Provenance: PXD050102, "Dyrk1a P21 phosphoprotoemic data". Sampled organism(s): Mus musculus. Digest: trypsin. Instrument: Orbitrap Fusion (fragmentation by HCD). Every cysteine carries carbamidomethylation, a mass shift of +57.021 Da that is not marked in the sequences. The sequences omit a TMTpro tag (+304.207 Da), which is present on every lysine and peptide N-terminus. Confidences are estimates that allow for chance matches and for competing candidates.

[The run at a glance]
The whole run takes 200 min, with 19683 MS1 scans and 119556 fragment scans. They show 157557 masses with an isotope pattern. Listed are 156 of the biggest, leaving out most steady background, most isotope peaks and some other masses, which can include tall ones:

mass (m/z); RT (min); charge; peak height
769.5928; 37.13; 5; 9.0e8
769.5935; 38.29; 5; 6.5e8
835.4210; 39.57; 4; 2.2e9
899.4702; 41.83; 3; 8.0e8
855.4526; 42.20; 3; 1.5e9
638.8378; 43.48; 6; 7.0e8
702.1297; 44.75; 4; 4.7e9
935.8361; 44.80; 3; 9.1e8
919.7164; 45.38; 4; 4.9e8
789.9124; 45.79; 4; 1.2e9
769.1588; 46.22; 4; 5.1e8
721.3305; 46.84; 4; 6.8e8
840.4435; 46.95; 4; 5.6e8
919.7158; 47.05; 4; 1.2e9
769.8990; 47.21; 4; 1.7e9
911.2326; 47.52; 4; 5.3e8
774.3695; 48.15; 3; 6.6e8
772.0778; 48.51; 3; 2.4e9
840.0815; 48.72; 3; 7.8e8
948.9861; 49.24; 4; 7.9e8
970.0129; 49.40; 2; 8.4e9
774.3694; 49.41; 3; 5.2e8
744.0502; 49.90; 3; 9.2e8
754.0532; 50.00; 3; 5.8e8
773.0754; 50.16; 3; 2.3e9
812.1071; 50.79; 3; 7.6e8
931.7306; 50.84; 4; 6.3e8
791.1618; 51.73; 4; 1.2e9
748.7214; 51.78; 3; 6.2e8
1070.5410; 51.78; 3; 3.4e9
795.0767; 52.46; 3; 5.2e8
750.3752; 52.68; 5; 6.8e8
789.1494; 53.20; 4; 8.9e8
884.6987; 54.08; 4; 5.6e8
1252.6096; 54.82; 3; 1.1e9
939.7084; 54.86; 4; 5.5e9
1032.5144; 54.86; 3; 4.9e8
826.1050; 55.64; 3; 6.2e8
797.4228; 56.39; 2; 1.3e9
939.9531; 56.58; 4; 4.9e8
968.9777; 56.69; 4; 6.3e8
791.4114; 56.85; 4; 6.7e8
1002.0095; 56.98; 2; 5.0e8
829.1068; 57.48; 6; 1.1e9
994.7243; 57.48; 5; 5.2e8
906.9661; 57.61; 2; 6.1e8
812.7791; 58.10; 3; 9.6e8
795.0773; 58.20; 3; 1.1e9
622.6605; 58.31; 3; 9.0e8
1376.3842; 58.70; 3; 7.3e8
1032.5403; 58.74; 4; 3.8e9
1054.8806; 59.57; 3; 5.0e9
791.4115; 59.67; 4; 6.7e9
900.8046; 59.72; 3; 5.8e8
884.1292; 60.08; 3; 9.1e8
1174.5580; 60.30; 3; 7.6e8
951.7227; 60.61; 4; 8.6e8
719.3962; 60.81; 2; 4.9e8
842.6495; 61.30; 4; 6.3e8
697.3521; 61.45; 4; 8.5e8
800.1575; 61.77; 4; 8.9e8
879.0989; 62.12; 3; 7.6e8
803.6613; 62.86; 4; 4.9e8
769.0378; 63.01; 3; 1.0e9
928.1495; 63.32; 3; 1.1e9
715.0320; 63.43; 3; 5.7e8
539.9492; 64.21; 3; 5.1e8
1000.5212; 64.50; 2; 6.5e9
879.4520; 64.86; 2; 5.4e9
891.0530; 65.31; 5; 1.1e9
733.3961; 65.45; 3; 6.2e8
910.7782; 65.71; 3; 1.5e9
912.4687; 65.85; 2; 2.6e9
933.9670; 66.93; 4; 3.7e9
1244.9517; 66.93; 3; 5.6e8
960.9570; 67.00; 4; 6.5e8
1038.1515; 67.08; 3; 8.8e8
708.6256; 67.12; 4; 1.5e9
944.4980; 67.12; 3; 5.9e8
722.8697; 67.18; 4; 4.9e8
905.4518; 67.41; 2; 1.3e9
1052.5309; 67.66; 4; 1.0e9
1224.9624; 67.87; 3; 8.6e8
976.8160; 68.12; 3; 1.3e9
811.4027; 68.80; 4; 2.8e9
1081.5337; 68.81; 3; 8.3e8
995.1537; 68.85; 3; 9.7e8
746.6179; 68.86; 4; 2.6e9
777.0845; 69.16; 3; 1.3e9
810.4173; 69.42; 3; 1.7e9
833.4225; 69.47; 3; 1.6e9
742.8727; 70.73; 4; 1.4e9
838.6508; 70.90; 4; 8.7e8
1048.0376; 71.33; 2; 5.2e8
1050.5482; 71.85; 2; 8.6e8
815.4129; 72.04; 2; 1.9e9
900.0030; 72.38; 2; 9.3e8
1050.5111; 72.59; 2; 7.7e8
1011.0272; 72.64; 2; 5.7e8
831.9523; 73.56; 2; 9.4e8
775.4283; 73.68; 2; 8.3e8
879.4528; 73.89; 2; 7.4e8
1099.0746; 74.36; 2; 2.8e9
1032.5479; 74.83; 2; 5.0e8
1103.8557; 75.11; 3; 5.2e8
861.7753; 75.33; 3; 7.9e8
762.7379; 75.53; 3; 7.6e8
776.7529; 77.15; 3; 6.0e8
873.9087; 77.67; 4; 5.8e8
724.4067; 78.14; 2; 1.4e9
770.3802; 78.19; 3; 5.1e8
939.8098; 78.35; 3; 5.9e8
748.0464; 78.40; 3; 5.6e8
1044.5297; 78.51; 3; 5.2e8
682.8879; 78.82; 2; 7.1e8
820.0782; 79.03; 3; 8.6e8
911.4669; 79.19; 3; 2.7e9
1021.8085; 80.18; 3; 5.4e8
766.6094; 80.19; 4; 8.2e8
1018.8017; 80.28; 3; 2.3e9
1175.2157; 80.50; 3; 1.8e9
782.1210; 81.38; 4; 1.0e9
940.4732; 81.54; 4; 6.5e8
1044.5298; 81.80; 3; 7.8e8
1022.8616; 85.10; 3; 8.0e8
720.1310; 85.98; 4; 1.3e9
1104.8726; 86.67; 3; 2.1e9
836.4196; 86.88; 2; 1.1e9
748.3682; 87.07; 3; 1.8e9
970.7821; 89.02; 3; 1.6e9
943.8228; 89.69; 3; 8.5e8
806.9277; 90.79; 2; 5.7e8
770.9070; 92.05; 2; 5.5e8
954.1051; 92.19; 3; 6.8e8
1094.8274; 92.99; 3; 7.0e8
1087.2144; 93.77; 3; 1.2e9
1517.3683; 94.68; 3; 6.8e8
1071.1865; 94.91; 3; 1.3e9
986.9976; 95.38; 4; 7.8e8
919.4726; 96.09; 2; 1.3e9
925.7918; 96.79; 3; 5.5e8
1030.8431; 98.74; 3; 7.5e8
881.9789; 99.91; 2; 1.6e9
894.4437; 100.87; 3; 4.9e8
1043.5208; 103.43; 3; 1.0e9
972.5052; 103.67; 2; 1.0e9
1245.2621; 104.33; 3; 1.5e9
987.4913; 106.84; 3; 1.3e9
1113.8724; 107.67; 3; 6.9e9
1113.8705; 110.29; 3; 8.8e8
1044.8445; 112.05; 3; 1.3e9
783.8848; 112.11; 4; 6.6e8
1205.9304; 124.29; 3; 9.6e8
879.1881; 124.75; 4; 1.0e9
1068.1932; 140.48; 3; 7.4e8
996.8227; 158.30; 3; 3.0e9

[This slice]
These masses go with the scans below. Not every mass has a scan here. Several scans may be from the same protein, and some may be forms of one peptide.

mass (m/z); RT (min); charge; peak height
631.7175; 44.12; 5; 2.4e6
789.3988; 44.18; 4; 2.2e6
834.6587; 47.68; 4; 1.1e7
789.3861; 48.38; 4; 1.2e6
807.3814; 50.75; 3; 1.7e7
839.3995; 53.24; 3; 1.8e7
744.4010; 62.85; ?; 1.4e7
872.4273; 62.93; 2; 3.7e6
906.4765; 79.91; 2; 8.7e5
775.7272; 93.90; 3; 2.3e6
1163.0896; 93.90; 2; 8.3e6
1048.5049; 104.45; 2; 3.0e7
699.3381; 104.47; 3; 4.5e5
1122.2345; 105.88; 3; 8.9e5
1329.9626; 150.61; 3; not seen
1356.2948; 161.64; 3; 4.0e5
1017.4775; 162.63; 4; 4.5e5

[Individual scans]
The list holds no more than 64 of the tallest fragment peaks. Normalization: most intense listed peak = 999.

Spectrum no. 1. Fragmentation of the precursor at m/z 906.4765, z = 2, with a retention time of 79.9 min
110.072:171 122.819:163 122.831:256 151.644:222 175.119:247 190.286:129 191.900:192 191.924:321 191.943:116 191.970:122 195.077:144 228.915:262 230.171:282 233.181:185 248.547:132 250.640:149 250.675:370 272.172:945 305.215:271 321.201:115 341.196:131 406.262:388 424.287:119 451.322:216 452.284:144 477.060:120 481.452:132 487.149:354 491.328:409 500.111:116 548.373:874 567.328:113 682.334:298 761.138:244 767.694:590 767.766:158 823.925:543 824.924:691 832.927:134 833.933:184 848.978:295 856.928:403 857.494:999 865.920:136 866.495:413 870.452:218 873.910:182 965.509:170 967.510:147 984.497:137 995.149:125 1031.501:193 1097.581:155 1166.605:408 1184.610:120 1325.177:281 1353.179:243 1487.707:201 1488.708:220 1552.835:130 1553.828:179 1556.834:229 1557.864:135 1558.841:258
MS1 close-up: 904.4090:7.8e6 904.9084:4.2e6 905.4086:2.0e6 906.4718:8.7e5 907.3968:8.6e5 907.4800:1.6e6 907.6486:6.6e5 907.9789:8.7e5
Ion assignments: 857.494 [prec-98^2] | 548.373 [y2] | 1166.605 [b8-98] | 406.262 [b1] | 305.215 [intact tag] | 870.452 [b5] | 451.322 [y1] | 1097.581 [b7] | 984.497 [b6]
Top hit: TTFSENLS(ph)PK [99%]
Protein: Bridge-like lipid transfer protein family member 1 (Bltp1, A2AAE1)

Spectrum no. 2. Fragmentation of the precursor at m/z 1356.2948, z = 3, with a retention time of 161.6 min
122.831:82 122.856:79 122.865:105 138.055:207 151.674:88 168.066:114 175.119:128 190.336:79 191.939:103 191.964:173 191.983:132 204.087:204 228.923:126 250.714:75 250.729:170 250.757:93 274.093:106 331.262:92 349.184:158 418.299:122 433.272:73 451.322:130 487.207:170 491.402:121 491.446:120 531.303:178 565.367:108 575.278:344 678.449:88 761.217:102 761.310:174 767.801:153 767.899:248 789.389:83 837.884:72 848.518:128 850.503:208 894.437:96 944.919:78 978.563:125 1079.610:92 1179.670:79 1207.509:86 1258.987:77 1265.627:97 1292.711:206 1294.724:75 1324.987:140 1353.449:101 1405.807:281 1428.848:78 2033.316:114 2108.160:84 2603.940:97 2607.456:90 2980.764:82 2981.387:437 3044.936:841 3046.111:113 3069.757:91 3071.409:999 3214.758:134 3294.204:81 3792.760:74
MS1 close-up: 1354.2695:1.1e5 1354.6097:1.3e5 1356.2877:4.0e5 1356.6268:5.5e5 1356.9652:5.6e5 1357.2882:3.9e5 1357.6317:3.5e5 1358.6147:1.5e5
Ion assignments: 575.278 [y5] | 1405.807 [b10] | 850.503 [b5] | 1292.711 [b9] | 349.184 [y3] | 175.119 [y1] | 978.563 [b6] | 418.299 [b1] | 565.367 [b2] | 1265.627 [y12-98] | 894.437 [y8-98] | 1079.610 [b7] | 678.449 [b3] | 1207.509 [y10] | 837.884 [y15-98^2]
Top hit: LFLGDQTVNLPTSGPGT(ph)PDS(ph)IEGVSQHLS(ph)PESSR [40%]; else LFLGDQTVNLPTS(ph)GPGTPDS(ph)IEGVSQHLS(ph)PESSR [25%]; else LFLGDQTVNLPT(ph)SGPGTPDS(ph)IEGVSQHLS(ph)PESSR [15%]; else something unlisted [20%]
Protein: Bridge-like lipid transfer protein family member 1 (Bltp1, A2AAE1), if the peptide is right

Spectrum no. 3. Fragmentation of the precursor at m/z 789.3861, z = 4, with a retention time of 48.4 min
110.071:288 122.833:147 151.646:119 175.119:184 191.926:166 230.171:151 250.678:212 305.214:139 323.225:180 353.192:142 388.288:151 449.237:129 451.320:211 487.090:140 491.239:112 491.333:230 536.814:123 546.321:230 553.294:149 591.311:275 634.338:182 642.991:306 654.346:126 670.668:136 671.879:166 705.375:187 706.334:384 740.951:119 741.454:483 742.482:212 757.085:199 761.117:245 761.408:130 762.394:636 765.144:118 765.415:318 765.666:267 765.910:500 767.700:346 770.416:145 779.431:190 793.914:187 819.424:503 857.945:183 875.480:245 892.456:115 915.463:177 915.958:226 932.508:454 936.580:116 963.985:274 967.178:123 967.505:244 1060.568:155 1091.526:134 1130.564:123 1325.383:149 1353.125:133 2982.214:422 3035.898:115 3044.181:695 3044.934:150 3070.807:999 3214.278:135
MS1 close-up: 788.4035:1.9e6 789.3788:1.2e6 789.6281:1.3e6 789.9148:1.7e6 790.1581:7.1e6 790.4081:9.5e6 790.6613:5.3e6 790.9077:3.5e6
Ion assignments: 819.424 [y7] | 932.508 [y8] | 706.334 [y6] | 110.071 [immonium H] | 591.311 [y5] | 175.119 [y1] | 1060.568 [y9] | 553.294 [b2] | 770.416 [b8-17^2] | 305.214 [intact tag] | 449.237 [y3] | 654.346 [b3]
Top hit: TM(ox)TNNLEKNS(ph)QEQLLDAAHHR [80%]; else TM(ox)T(ph)NNLEKNSQEQLLDAAHHR [10%]
Protein: Bridge-like lipid transfer protein family member 1 (Bltp1, A2AAE1)

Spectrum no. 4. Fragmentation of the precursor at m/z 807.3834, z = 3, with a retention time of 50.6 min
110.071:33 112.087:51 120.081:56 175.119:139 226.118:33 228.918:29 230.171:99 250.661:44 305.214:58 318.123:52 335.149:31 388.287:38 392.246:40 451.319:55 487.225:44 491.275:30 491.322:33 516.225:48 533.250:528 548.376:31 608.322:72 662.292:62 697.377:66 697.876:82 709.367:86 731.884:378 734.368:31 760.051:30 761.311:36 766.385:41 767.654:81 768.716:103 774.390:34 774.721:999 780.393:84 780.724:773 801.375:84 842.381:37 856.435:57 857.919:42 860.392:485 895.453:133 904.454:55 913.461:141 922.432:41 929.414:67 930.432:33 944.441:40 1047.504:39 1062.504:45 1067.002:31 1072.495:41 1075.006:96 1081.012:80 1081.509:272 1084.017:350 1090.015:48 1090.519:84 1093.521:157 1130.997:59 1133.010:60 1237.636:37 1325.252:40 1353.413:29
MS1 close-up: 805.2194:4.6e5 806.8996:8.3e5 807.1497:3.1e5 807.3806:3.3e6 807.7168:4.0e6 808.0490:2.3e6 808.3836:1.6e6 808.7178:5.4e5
Ion assignments: 774.721 [prec-98^3] | 533.250 [y4] | 860.392 [y7] | 731.884 [b12-98^2] | 913.461 [b6] | 175.119 [y1] | 895.453 [b6-18] | 709.367 [b4] | 801.375 [prec-18^3] | 697.876 [b11^2+i] | 608.322 [b3] | 929.414 [y8-98] | 697.377 [b11^2] | 662.292 [y5] | 305.214 [intact tag] | 856.435 [b5] | 120.081 [immonium F] | 318.123 [y2-17] | 112.087 [immonium R-17] | 516.225 [y4-17] | 857.919 [y16-98^2] | 922.432 [y17-98^2] | 392.246 [b1] | 944.441 [b15^2] | 842.381 [y7-18] | 1237.636 [b10] | 226.118 [int GPA] | 335.149 [y2]
Top hit: SSETFGPAGVRS(ph)PTEPTCR [99%]
Protein: Bridge-like lipid transfer protein family member 1 (Bltp1, A2AAE1)

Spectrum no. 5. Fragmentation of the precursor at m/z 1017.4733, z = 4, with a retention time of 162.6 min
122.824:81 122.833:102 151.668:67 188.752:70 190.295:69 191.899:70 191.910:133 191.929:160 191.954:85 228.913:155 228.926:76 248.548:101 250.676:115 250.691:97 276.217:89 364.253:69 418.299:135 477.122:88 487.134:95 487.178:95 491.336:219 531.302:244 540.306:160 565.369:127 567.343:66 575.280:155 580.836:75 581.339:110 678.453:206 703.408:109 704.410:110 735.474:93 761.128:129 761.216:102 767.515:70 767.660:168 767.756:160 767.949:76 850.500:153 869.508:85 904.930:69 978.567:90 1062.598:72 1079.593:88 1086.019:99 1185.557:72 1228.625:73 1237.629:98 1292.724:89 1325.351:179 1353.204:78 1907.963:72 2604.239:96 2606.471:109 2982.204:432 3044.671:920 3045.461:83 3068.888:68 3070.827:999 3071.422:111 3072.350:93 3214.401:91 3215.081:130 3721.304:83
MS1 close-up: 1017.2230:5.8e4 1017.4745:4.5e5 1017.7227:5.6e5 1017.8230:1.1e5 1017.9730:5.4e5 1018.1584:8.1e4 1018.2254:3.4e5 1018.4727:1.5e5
Ion assignments: 678.453 [b3] | 575.280 [y5] | 850.500 [b5] | 418.299 [b1] | 565.369 [b2] | 735.474 [b4] | 978.567 [b6] | 1292.724 [b9]
Top hit: LFLGDQTVNLPTSGPGT(ph)PDSIEGVS(ph)QHLS(ph)PESSR [20%]; else LFLGDQTVNLPTSGPGTPDS(ph)IEGVS(ph)QHLS(ph)PESSR [15%]; else LFLGDQTVNLPTSGPGT(ph)PDS(ph)IEGVSQHLS(ph)PESSR [10%]; else LFLGDQTVNLPTS(ph)GPGTPDSIEGVS(ph)QHLS(ph)PESSR [10%]; else something unlisted [45%]
Protein: Bridge-like lipid transfer protein family member 1 (Bltp1, A2AAE1), if the peptide is right

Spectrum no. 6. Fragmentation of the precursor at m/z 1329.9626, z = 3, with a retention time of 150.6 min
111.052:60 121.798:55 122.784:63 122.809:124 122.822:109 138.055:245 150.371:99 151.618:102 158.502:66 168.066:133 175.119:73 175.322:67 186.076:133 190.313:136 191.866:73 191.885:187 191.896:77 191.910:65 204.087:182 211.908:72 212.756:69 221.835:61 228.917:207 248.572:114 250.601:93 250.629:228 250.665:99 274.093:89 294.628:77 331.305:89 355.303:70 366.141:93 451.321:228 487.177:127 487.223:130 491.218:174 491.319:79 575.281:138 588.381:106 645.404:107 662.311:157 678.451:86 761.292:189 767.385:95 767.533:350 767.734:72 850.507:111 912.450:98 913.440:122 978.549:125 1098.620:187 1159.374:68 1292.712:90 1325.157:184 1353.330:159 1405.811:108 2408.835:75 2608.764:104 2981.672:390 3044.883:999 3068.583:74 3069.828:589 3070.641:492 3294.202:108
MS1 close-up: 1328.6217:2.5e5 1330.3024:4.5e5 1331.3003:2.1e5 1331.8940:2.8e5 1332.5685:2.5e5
Ion assignments: 662.311 [y6] | 575.281 [y5] | 978.549 [b6] | 850.507 [b5] | 1405.811 [b10] | 912.450 [y8] | 1292.712 [b9] | 678.451 [b3] | 175.119 [y1]
Top hit: LFLGDQTVNLPTSGPGTPDS(ph)IEGVS(ph)QHLSPESSR isolated at M+1 [15%]; else LFLGDQTVNLPTSGPGT(ph)PDSIEGVS(ph)QHLSPESSR isolated at M+1 [10%]; else LFLGDQTVNLPTS(ph)GPGT(ph)PDSIEGVSQHLSPESSR isolated at M+1 [10%]; else LFLGDQTVNLPTSGPGT(ph)PDS(ph)IEGVSQHLSPESSR isolated at M+1 [10%]; else something unlisted [55%]
Protein: Bridge-like lipid transfer protein family member 1 (Bltp1, A2AAE1), if the peptide is right

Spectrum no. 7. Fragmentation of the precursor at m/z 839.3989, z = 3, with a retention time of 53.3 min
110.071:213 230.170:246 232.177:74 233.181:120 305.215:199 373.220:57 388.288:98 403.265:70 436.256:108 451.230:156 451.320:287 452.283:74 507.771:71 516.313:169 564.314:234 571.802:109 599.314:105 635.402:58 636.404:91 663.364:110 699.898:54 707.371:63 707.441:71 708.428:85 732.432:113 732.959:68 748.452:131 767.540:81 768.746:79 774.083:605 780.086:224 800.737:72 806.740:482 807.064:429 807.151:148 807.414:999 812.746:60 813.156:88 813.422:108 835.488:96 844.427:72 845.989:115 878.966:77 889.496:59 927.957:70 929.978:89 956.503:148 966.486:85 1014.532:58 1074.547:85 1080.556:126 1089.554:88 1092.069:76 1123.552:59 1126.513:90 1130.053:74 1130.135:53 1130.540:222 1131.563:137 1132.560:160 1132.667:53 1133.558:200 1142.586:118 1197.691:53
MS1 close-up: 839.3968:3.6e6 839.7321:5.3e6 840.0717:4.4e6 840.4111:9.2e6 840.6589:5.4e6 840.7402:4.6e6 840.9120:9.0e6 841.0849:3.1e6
Ion assignments: 806.740 [prec-98^3] | 451.320 [y1] | 564.314 [b2] | 305.215 [intact tag] | 436.256 [b1] | 708.428 [y4] | 927.957 [y15-98^2]
Top hit: MQPQS(ph)S(ph)GSLRSNAGAEK [25%]; else MQPQS(ph)SGSLRS(ph)NAGAEK [20%]; else MQPQS(ph)SGS(ph)LRSNAGAEK [15%]; else MQPQSS(ph)GSLRS(ph)NAGAEK [10%]; else something unlisted [30%]
Protein: Bridge-like lipid transfer protein family member 1 (Bltp1, A2AAE1), if the peptide is right

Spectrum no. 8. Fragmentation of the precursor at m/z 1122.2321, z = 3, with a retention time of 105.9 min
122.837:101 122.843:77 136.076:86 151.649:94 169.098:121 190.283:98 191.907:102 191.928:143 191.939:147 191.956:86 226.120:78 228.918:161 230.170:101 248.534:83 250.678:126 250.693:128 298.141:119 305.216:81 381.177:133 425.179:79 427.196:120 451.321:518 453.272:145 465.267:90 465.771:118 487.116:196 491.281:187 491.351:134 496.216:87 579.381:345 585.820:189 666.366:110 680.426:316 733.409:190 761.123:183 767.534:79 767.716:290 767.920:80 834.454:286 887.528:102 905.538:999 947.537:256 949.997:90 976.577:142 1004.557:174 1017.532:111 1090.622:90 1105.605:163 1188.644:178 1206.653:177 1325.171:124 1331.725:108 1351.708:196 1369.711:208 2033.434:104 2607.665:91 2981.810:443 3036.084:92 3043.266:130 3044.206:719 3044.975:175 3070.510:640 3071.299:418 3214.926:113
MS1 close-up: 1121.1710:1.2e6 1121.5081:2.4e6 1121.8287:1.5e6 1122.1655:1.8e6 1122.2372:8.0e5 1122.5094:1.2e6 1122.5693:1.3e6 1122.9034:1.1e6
Ion assignments: 905.538 [y6] | 451.321 [y1] | 579.381 [y3] | 680.426 [y4] | 834.454 [b5] | 947.537 [b6] | 1369.711 [b10] | 1351.708 [b10-18] | 733.409 [b4] | 491.281 [b2] | 1188.644 [b9-18] | 1206.653 [b9] | 1004.557 [b7] | 1105.605 [b8] | 453.272 [y6^2] | 976.577 [y7] | 169.098 [int PA] | 427.196 [int PGSNA] | 298.141 [int PAE] | 666.366 [y11^2] | 1331.725 [y11] | 887.528 [y6-18] | 1090.622 [y8] | 136.076 [immonium Y] | 305.216 [intact tag] | 226.120 [int PQ]
Top hit: GELETLGTTYPAETVS(ph)PGSNAPQTGAK [85%]; else GELETLGTTYPAET(ph)VSPGSNAPQTGAK [15%]
Protein: Bridge-like lipid transfer protein family member 1 (Bltp1, A2AAE1)

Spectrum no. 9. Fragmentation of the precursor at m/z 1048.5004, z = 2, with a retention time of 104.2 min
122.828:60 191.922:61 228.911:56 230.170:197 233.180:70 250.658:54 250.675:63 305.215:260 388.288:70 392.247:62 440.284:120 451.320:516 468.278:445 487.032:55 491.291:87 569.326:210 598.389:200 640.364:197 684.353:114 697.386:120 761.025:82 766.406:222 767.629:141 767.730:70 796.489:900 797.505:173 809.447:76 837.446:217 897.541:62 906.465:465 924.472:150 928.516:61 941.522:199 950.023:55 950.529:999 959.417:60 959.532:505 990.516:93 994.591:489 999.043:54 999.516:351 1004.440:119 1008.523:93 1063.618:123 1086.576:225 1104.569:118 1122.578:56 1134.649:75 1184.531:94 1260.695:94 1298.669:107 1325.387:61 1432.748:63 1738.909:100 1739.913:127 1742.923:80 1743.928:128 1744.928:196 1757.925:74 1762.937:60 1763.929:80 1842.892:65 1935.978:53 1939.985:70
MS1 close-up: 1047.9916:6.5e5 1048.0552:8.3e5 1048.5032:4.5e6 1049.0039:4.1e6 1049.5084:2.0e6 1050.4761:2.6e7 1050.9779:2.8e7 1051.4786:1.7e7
Ion assignments: 796.489 [y4] | 451.320 [y1] | 994.591 [y6] | 468.278 [b1] | 999.516 [prec-98^2] | 305.215 [intact tag] | 766.406 [b5-98] | 837.446 [b6-98] | 569.326 [b2] | 598.389 [y2] | 640.364 [b3] | 1063.618 [y7-98] | 440.284 [a1] | 697.386 [b4] | 1004.440 [b7-98] | 1134.649 [y8-98] | 897.541 [y5]
Top hit: YTAGS(ph)AS(ph)PTPTFK [98%]
Protein: Bridge-like lipid transfer protein family member 1 (Bltp1, A2AAE1)

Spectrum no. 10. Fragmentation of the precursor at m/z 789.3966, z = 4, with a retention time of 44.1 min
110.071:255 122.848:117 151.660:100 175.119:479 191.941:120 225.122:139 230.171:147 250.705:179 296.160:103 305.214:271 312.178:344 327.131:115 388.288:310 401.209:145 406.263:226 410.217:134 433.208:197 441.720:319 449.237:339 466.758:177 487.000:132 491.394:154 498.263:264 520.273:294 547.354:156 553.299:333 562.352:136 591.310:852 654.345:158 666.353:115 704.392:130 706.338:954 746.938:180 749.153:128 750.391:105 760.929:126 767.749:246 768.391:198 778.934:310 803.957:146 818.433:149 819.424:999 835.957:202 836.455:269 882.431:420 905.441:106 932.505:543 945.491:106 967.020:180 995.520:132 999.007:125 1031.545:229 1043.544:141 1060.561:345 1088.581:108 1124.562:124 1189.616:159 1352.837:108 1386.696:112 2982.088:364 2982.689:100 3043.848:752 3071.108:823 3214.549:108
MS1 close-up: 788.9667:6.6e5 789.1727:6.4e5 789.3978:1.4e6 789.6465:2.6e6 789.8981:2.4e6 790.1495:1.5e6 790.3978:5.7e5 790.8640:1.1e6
Ion assignments: 819.424 [y7] | 706.338 [y6] | 591.310 [y5] | 932.505 [y8] | 175.119 [y1] | 882.431 [b5] | 1060.561 [y9] | 312.178 [y2] | 449.237 [y3] | 553.299 [b2] | 778.934 [b8^2] | 520.273 [y4] | 305.214 [intact tag] | 836.455 [b9^2+i] | 110.071 [immonium H] | 1031.545 [y15-98^2] | 406.263 [b1] | 835.957 [b9^2] | 768.391 [b4] | 967.020 [y14-98^2] | 466.758 [y8^2] | 1189.616 [y10] | 654.345 [b3] | 547.354 [int KN] | 818.433 [b5-64] | 401.209 [y7-18^2] | 1043.544 [y9-17] | 225.122 [y3^2] | 562.352 [int EK] | 410.217 [y7^2] | 995.520 [b6] | 704.392 [b4-64] | 1124.562 [b7] | 1386.696 [y12-98] | 296.160 [y5^2]
Top hit: TM(ox)TNNLEKNS(ph)QEQLLDAAHHR [99%]
Protein: Bridge-like lipid transfer protein family member 1 (Bltp1, A2AAE1)

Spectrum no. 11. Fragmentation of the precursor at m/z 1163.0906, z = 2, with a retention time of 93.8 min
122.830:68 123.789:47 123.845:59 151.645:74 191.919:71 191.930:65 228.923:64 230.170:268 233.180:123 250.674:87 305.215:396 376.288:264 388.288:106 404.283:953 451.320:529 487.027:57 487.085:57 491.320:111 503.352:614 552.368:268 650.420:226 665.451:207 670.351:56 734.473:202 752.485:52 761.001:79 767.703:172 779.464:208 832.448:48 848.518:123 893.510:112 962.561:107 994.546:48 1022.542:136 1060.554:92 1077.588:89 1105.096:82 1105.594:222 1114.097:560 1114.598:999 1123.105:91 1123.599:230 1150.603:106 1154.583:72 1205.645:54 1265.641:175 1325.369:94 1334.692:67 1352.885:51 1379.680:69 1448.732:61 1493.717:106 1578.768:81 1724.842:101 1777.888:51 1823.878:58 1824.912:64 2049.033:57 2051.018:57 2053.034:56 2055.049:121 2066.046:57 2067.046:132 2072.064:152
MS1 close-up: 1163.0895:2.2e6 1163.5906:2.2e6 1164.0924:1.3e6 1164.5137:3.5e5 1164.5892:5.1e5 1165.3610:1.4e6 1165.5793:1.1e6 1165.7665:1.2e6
Ion assignments: 1114.598 [prec-98^2+i] | 404.283 [b1] | 503.352 [b2] | 1114.097 [prec-98^2] | 451.320 [y1] | 305.215 [intact tag] | 552.368 [y2] | 376.288 [a1] | 650.420 [b3] | 779.464 [b4] | 665.451 [y3] | 734.473 [y4-98] | 1265.641 [b8] | 1022.542 [b6] | 848.518 [y5-98] | 893.510 [b5] | 962.561 [y6-98] | 1150.603 [b7] | 1493.717 [b10] | 1724.842 [y12-98] | 1077.588 [y7-98] | 1154.583 [prec-17^2] | 1379.680 [b9] | 1334.692 [y9-98] | 1448.732 [y10-98] | 1205.645 [y8-98] | 994.546 [a6] | 832.448 [y4]
Top hit: VVFENEQDNNS(ph)LTK [99%]
Protein: Bridge-like lipid transfer protein family member 1 (Bltp1, A2AAE1)

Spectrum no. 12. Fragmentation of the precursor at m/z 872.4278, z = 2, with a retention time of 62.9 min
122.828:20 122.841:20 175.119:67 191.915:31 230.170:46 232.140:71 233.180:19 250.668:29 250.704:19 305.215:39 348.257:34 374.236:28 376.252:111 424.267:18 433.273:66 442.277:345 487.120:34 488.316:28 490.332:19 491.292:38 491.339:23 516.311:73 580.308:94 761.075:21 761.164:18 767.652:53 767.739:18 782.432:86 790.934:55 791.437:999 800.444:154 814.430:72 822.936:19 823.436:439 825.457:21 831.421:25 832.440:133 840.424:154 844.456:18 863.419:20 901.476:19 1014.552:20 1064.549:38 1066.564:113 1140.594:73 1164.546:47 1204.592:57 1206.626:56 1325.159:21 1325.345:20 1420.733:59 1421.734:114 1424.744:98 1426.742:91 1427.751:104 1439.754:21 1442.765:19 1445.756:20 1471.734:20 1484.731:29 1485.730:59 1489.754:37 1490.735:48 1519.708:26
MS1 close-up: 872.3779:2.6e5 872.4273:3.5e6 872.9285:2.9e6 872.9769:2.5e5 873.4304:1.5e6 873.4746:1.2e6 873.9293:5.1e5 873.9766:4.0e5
Ion assignments: 823.436 [prec-98^2] | 442.277 [y4] | 840.424 [prec-64^2] | 1066.564 [y12-98] | 376.252 [b1] | 580.308 [b3] | 516.311 [b3-64] | 232.140 [y2] | 175.119 [y1] | 433.273 [b2] | 1204.592 [b11-98] | 1164.546 [y12] | 305.215 [intact tag] | 348.257 [a1] | 825.457 [y9-98] | 863.419 [prec-18^2] | 1014.552 [b9-64] | 901.476 [b8-64] | 424.267 [y4-18]
Top hit: AGM(ox)PGSSGLGS(ph)PLGR [85%]; else AGM(ox)PGSS(ph)GLGSPLGR [10%]
Protein: Bridge-like lipid transfer protein family member 1 (Bltp1, A2AAE1)

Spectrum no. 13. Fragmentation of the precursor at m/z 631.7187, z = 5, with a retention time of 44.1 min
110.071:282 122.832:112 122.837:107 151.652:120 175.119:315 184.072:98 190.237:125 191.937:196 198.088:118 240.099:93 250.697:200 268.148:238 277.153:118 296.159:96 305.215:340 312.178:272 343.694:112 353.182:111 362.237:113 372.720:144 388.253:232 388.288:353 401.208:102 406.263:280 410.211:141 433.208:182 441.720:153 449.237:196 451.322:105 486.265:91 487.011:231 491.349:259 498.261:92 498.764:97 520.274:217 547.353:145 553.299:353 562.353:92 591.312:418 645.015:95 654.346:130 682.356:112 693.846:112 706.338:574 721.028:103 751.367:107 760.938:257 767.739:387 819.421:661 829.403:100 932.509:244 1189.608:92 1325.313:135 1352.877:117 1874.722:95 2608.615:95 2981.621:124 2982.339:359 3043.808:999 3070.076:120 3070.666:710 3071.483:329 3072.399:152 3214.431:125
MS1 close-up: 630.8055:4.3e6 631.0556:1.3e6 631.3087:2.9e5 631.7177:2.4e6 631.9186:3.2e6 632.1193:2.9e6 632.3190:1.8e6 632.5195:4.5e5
The same neutral mass as scan 10, in a different charge state and at about the same time. The peaks in common include that scan's y4, y5, y5^2, y6, y7, y7^2, y8 and y10.
Ion assignments: 819.421 [y7] | 706.338 [y6] | 591.312 [y5] | 553.299 [b2] | 305.215 [intact tag] | 175.119 [y1] | 110.071 [immonium H] | 406.263 [b1] | 312.178 [y2] | 932.509 [y8] | 520.274 [y4] | 449.237 [y3] | 410.211 [y7^2] | 654.346 [b3] | 693.846 [y12-98^2] | 751.367 [b4-17] | 401.208 [y7-18^2] | 296.159 [y5^2] | 1189.608 [y10]
Top hit: TM(ox)TNNLEKNS(ph)QEQLLDAAHHR [99%]
Protein: Bridge-like lipid transfer protein family member 1 (Bltp1, A2AAE1)

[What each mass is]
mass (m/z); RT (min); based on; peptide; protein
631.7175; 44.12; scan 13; TM(ox)TNNLEKNS(ph)QEQLLDAAHHR; Bltp1
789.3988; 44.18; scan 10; TM(ox)TNNLEKNS(ph)QEQLLDAAHHR; Bltp1
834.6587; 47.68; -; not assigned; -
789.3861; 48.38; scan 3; TM(ox)TNNLEKNS(ph)QEQLLDAAHHR (site uncertain); Bltp1
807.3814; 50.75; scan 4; SSETFGPAGVRS(ph)PTEPTCR; Bltp1
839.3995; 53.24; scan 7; MQPQS(ph)S(ph)GSLRSNAGAEK (only a guess); Bltp1, if the peptide is right
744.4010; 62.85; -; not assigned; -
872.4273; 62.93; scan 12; AGM(ox)PGSSGLGS(ph)PLGR (site uncertain); Bltp1
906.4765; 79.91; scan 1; TTFSENLS(ph)PK; Bltp1
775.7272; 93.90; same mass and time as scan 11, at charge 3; VVFENEQDNNS(ph)LTK; Bltp1
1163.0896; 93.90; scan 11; VVFENEQDNNS(ph)LTK; Bltp1
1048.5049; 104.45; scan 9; YTAGS(ph)AS(ph)PTPTFK; Bltp1
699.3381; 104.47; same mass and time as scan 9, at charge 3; YTAGS(ph)AS(ph)PTPTFK; Bltp1
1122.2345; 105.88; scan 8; GELETLGTTYPAETVS(ph)PGSNAPQTGAK (site uncertain); Bltp1
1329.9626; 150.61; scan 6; LFLGDQTVNLPTSGPGTPDS(ph)IEGVS(ph)QHLSPESSR isolated at M+1 (only a guess); Bltp1, if the peptide is right
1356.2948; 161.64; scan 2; LFLGDQTVNLPTSGPGT(ph)PDS(ph)IEGVSQHLS(ph)PESSR (only a guess); Bltp1, if the peptide is right
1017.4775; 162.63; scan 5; LFLGDQTVNLPTSGPGT(ph)PDSIEGVS(ph)QHLS(ph)PESSR (only a guess); Bltp1, if the peptide is right

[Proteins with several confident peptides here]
- Scans 1, 3, 4, 8, 9, 10, 11, 12 and 13: 7 peptides of Bridge-like lipid transfer protein family member 1 (Bltp1, A2AAE1). These scans cover residues 1674-1683, 2597-2609, 2726-2758, 4082-4108, 4114-4128 and 4604-4624 of its 5005 residues. Scans 2, 5, 6 and 7 may belong here too.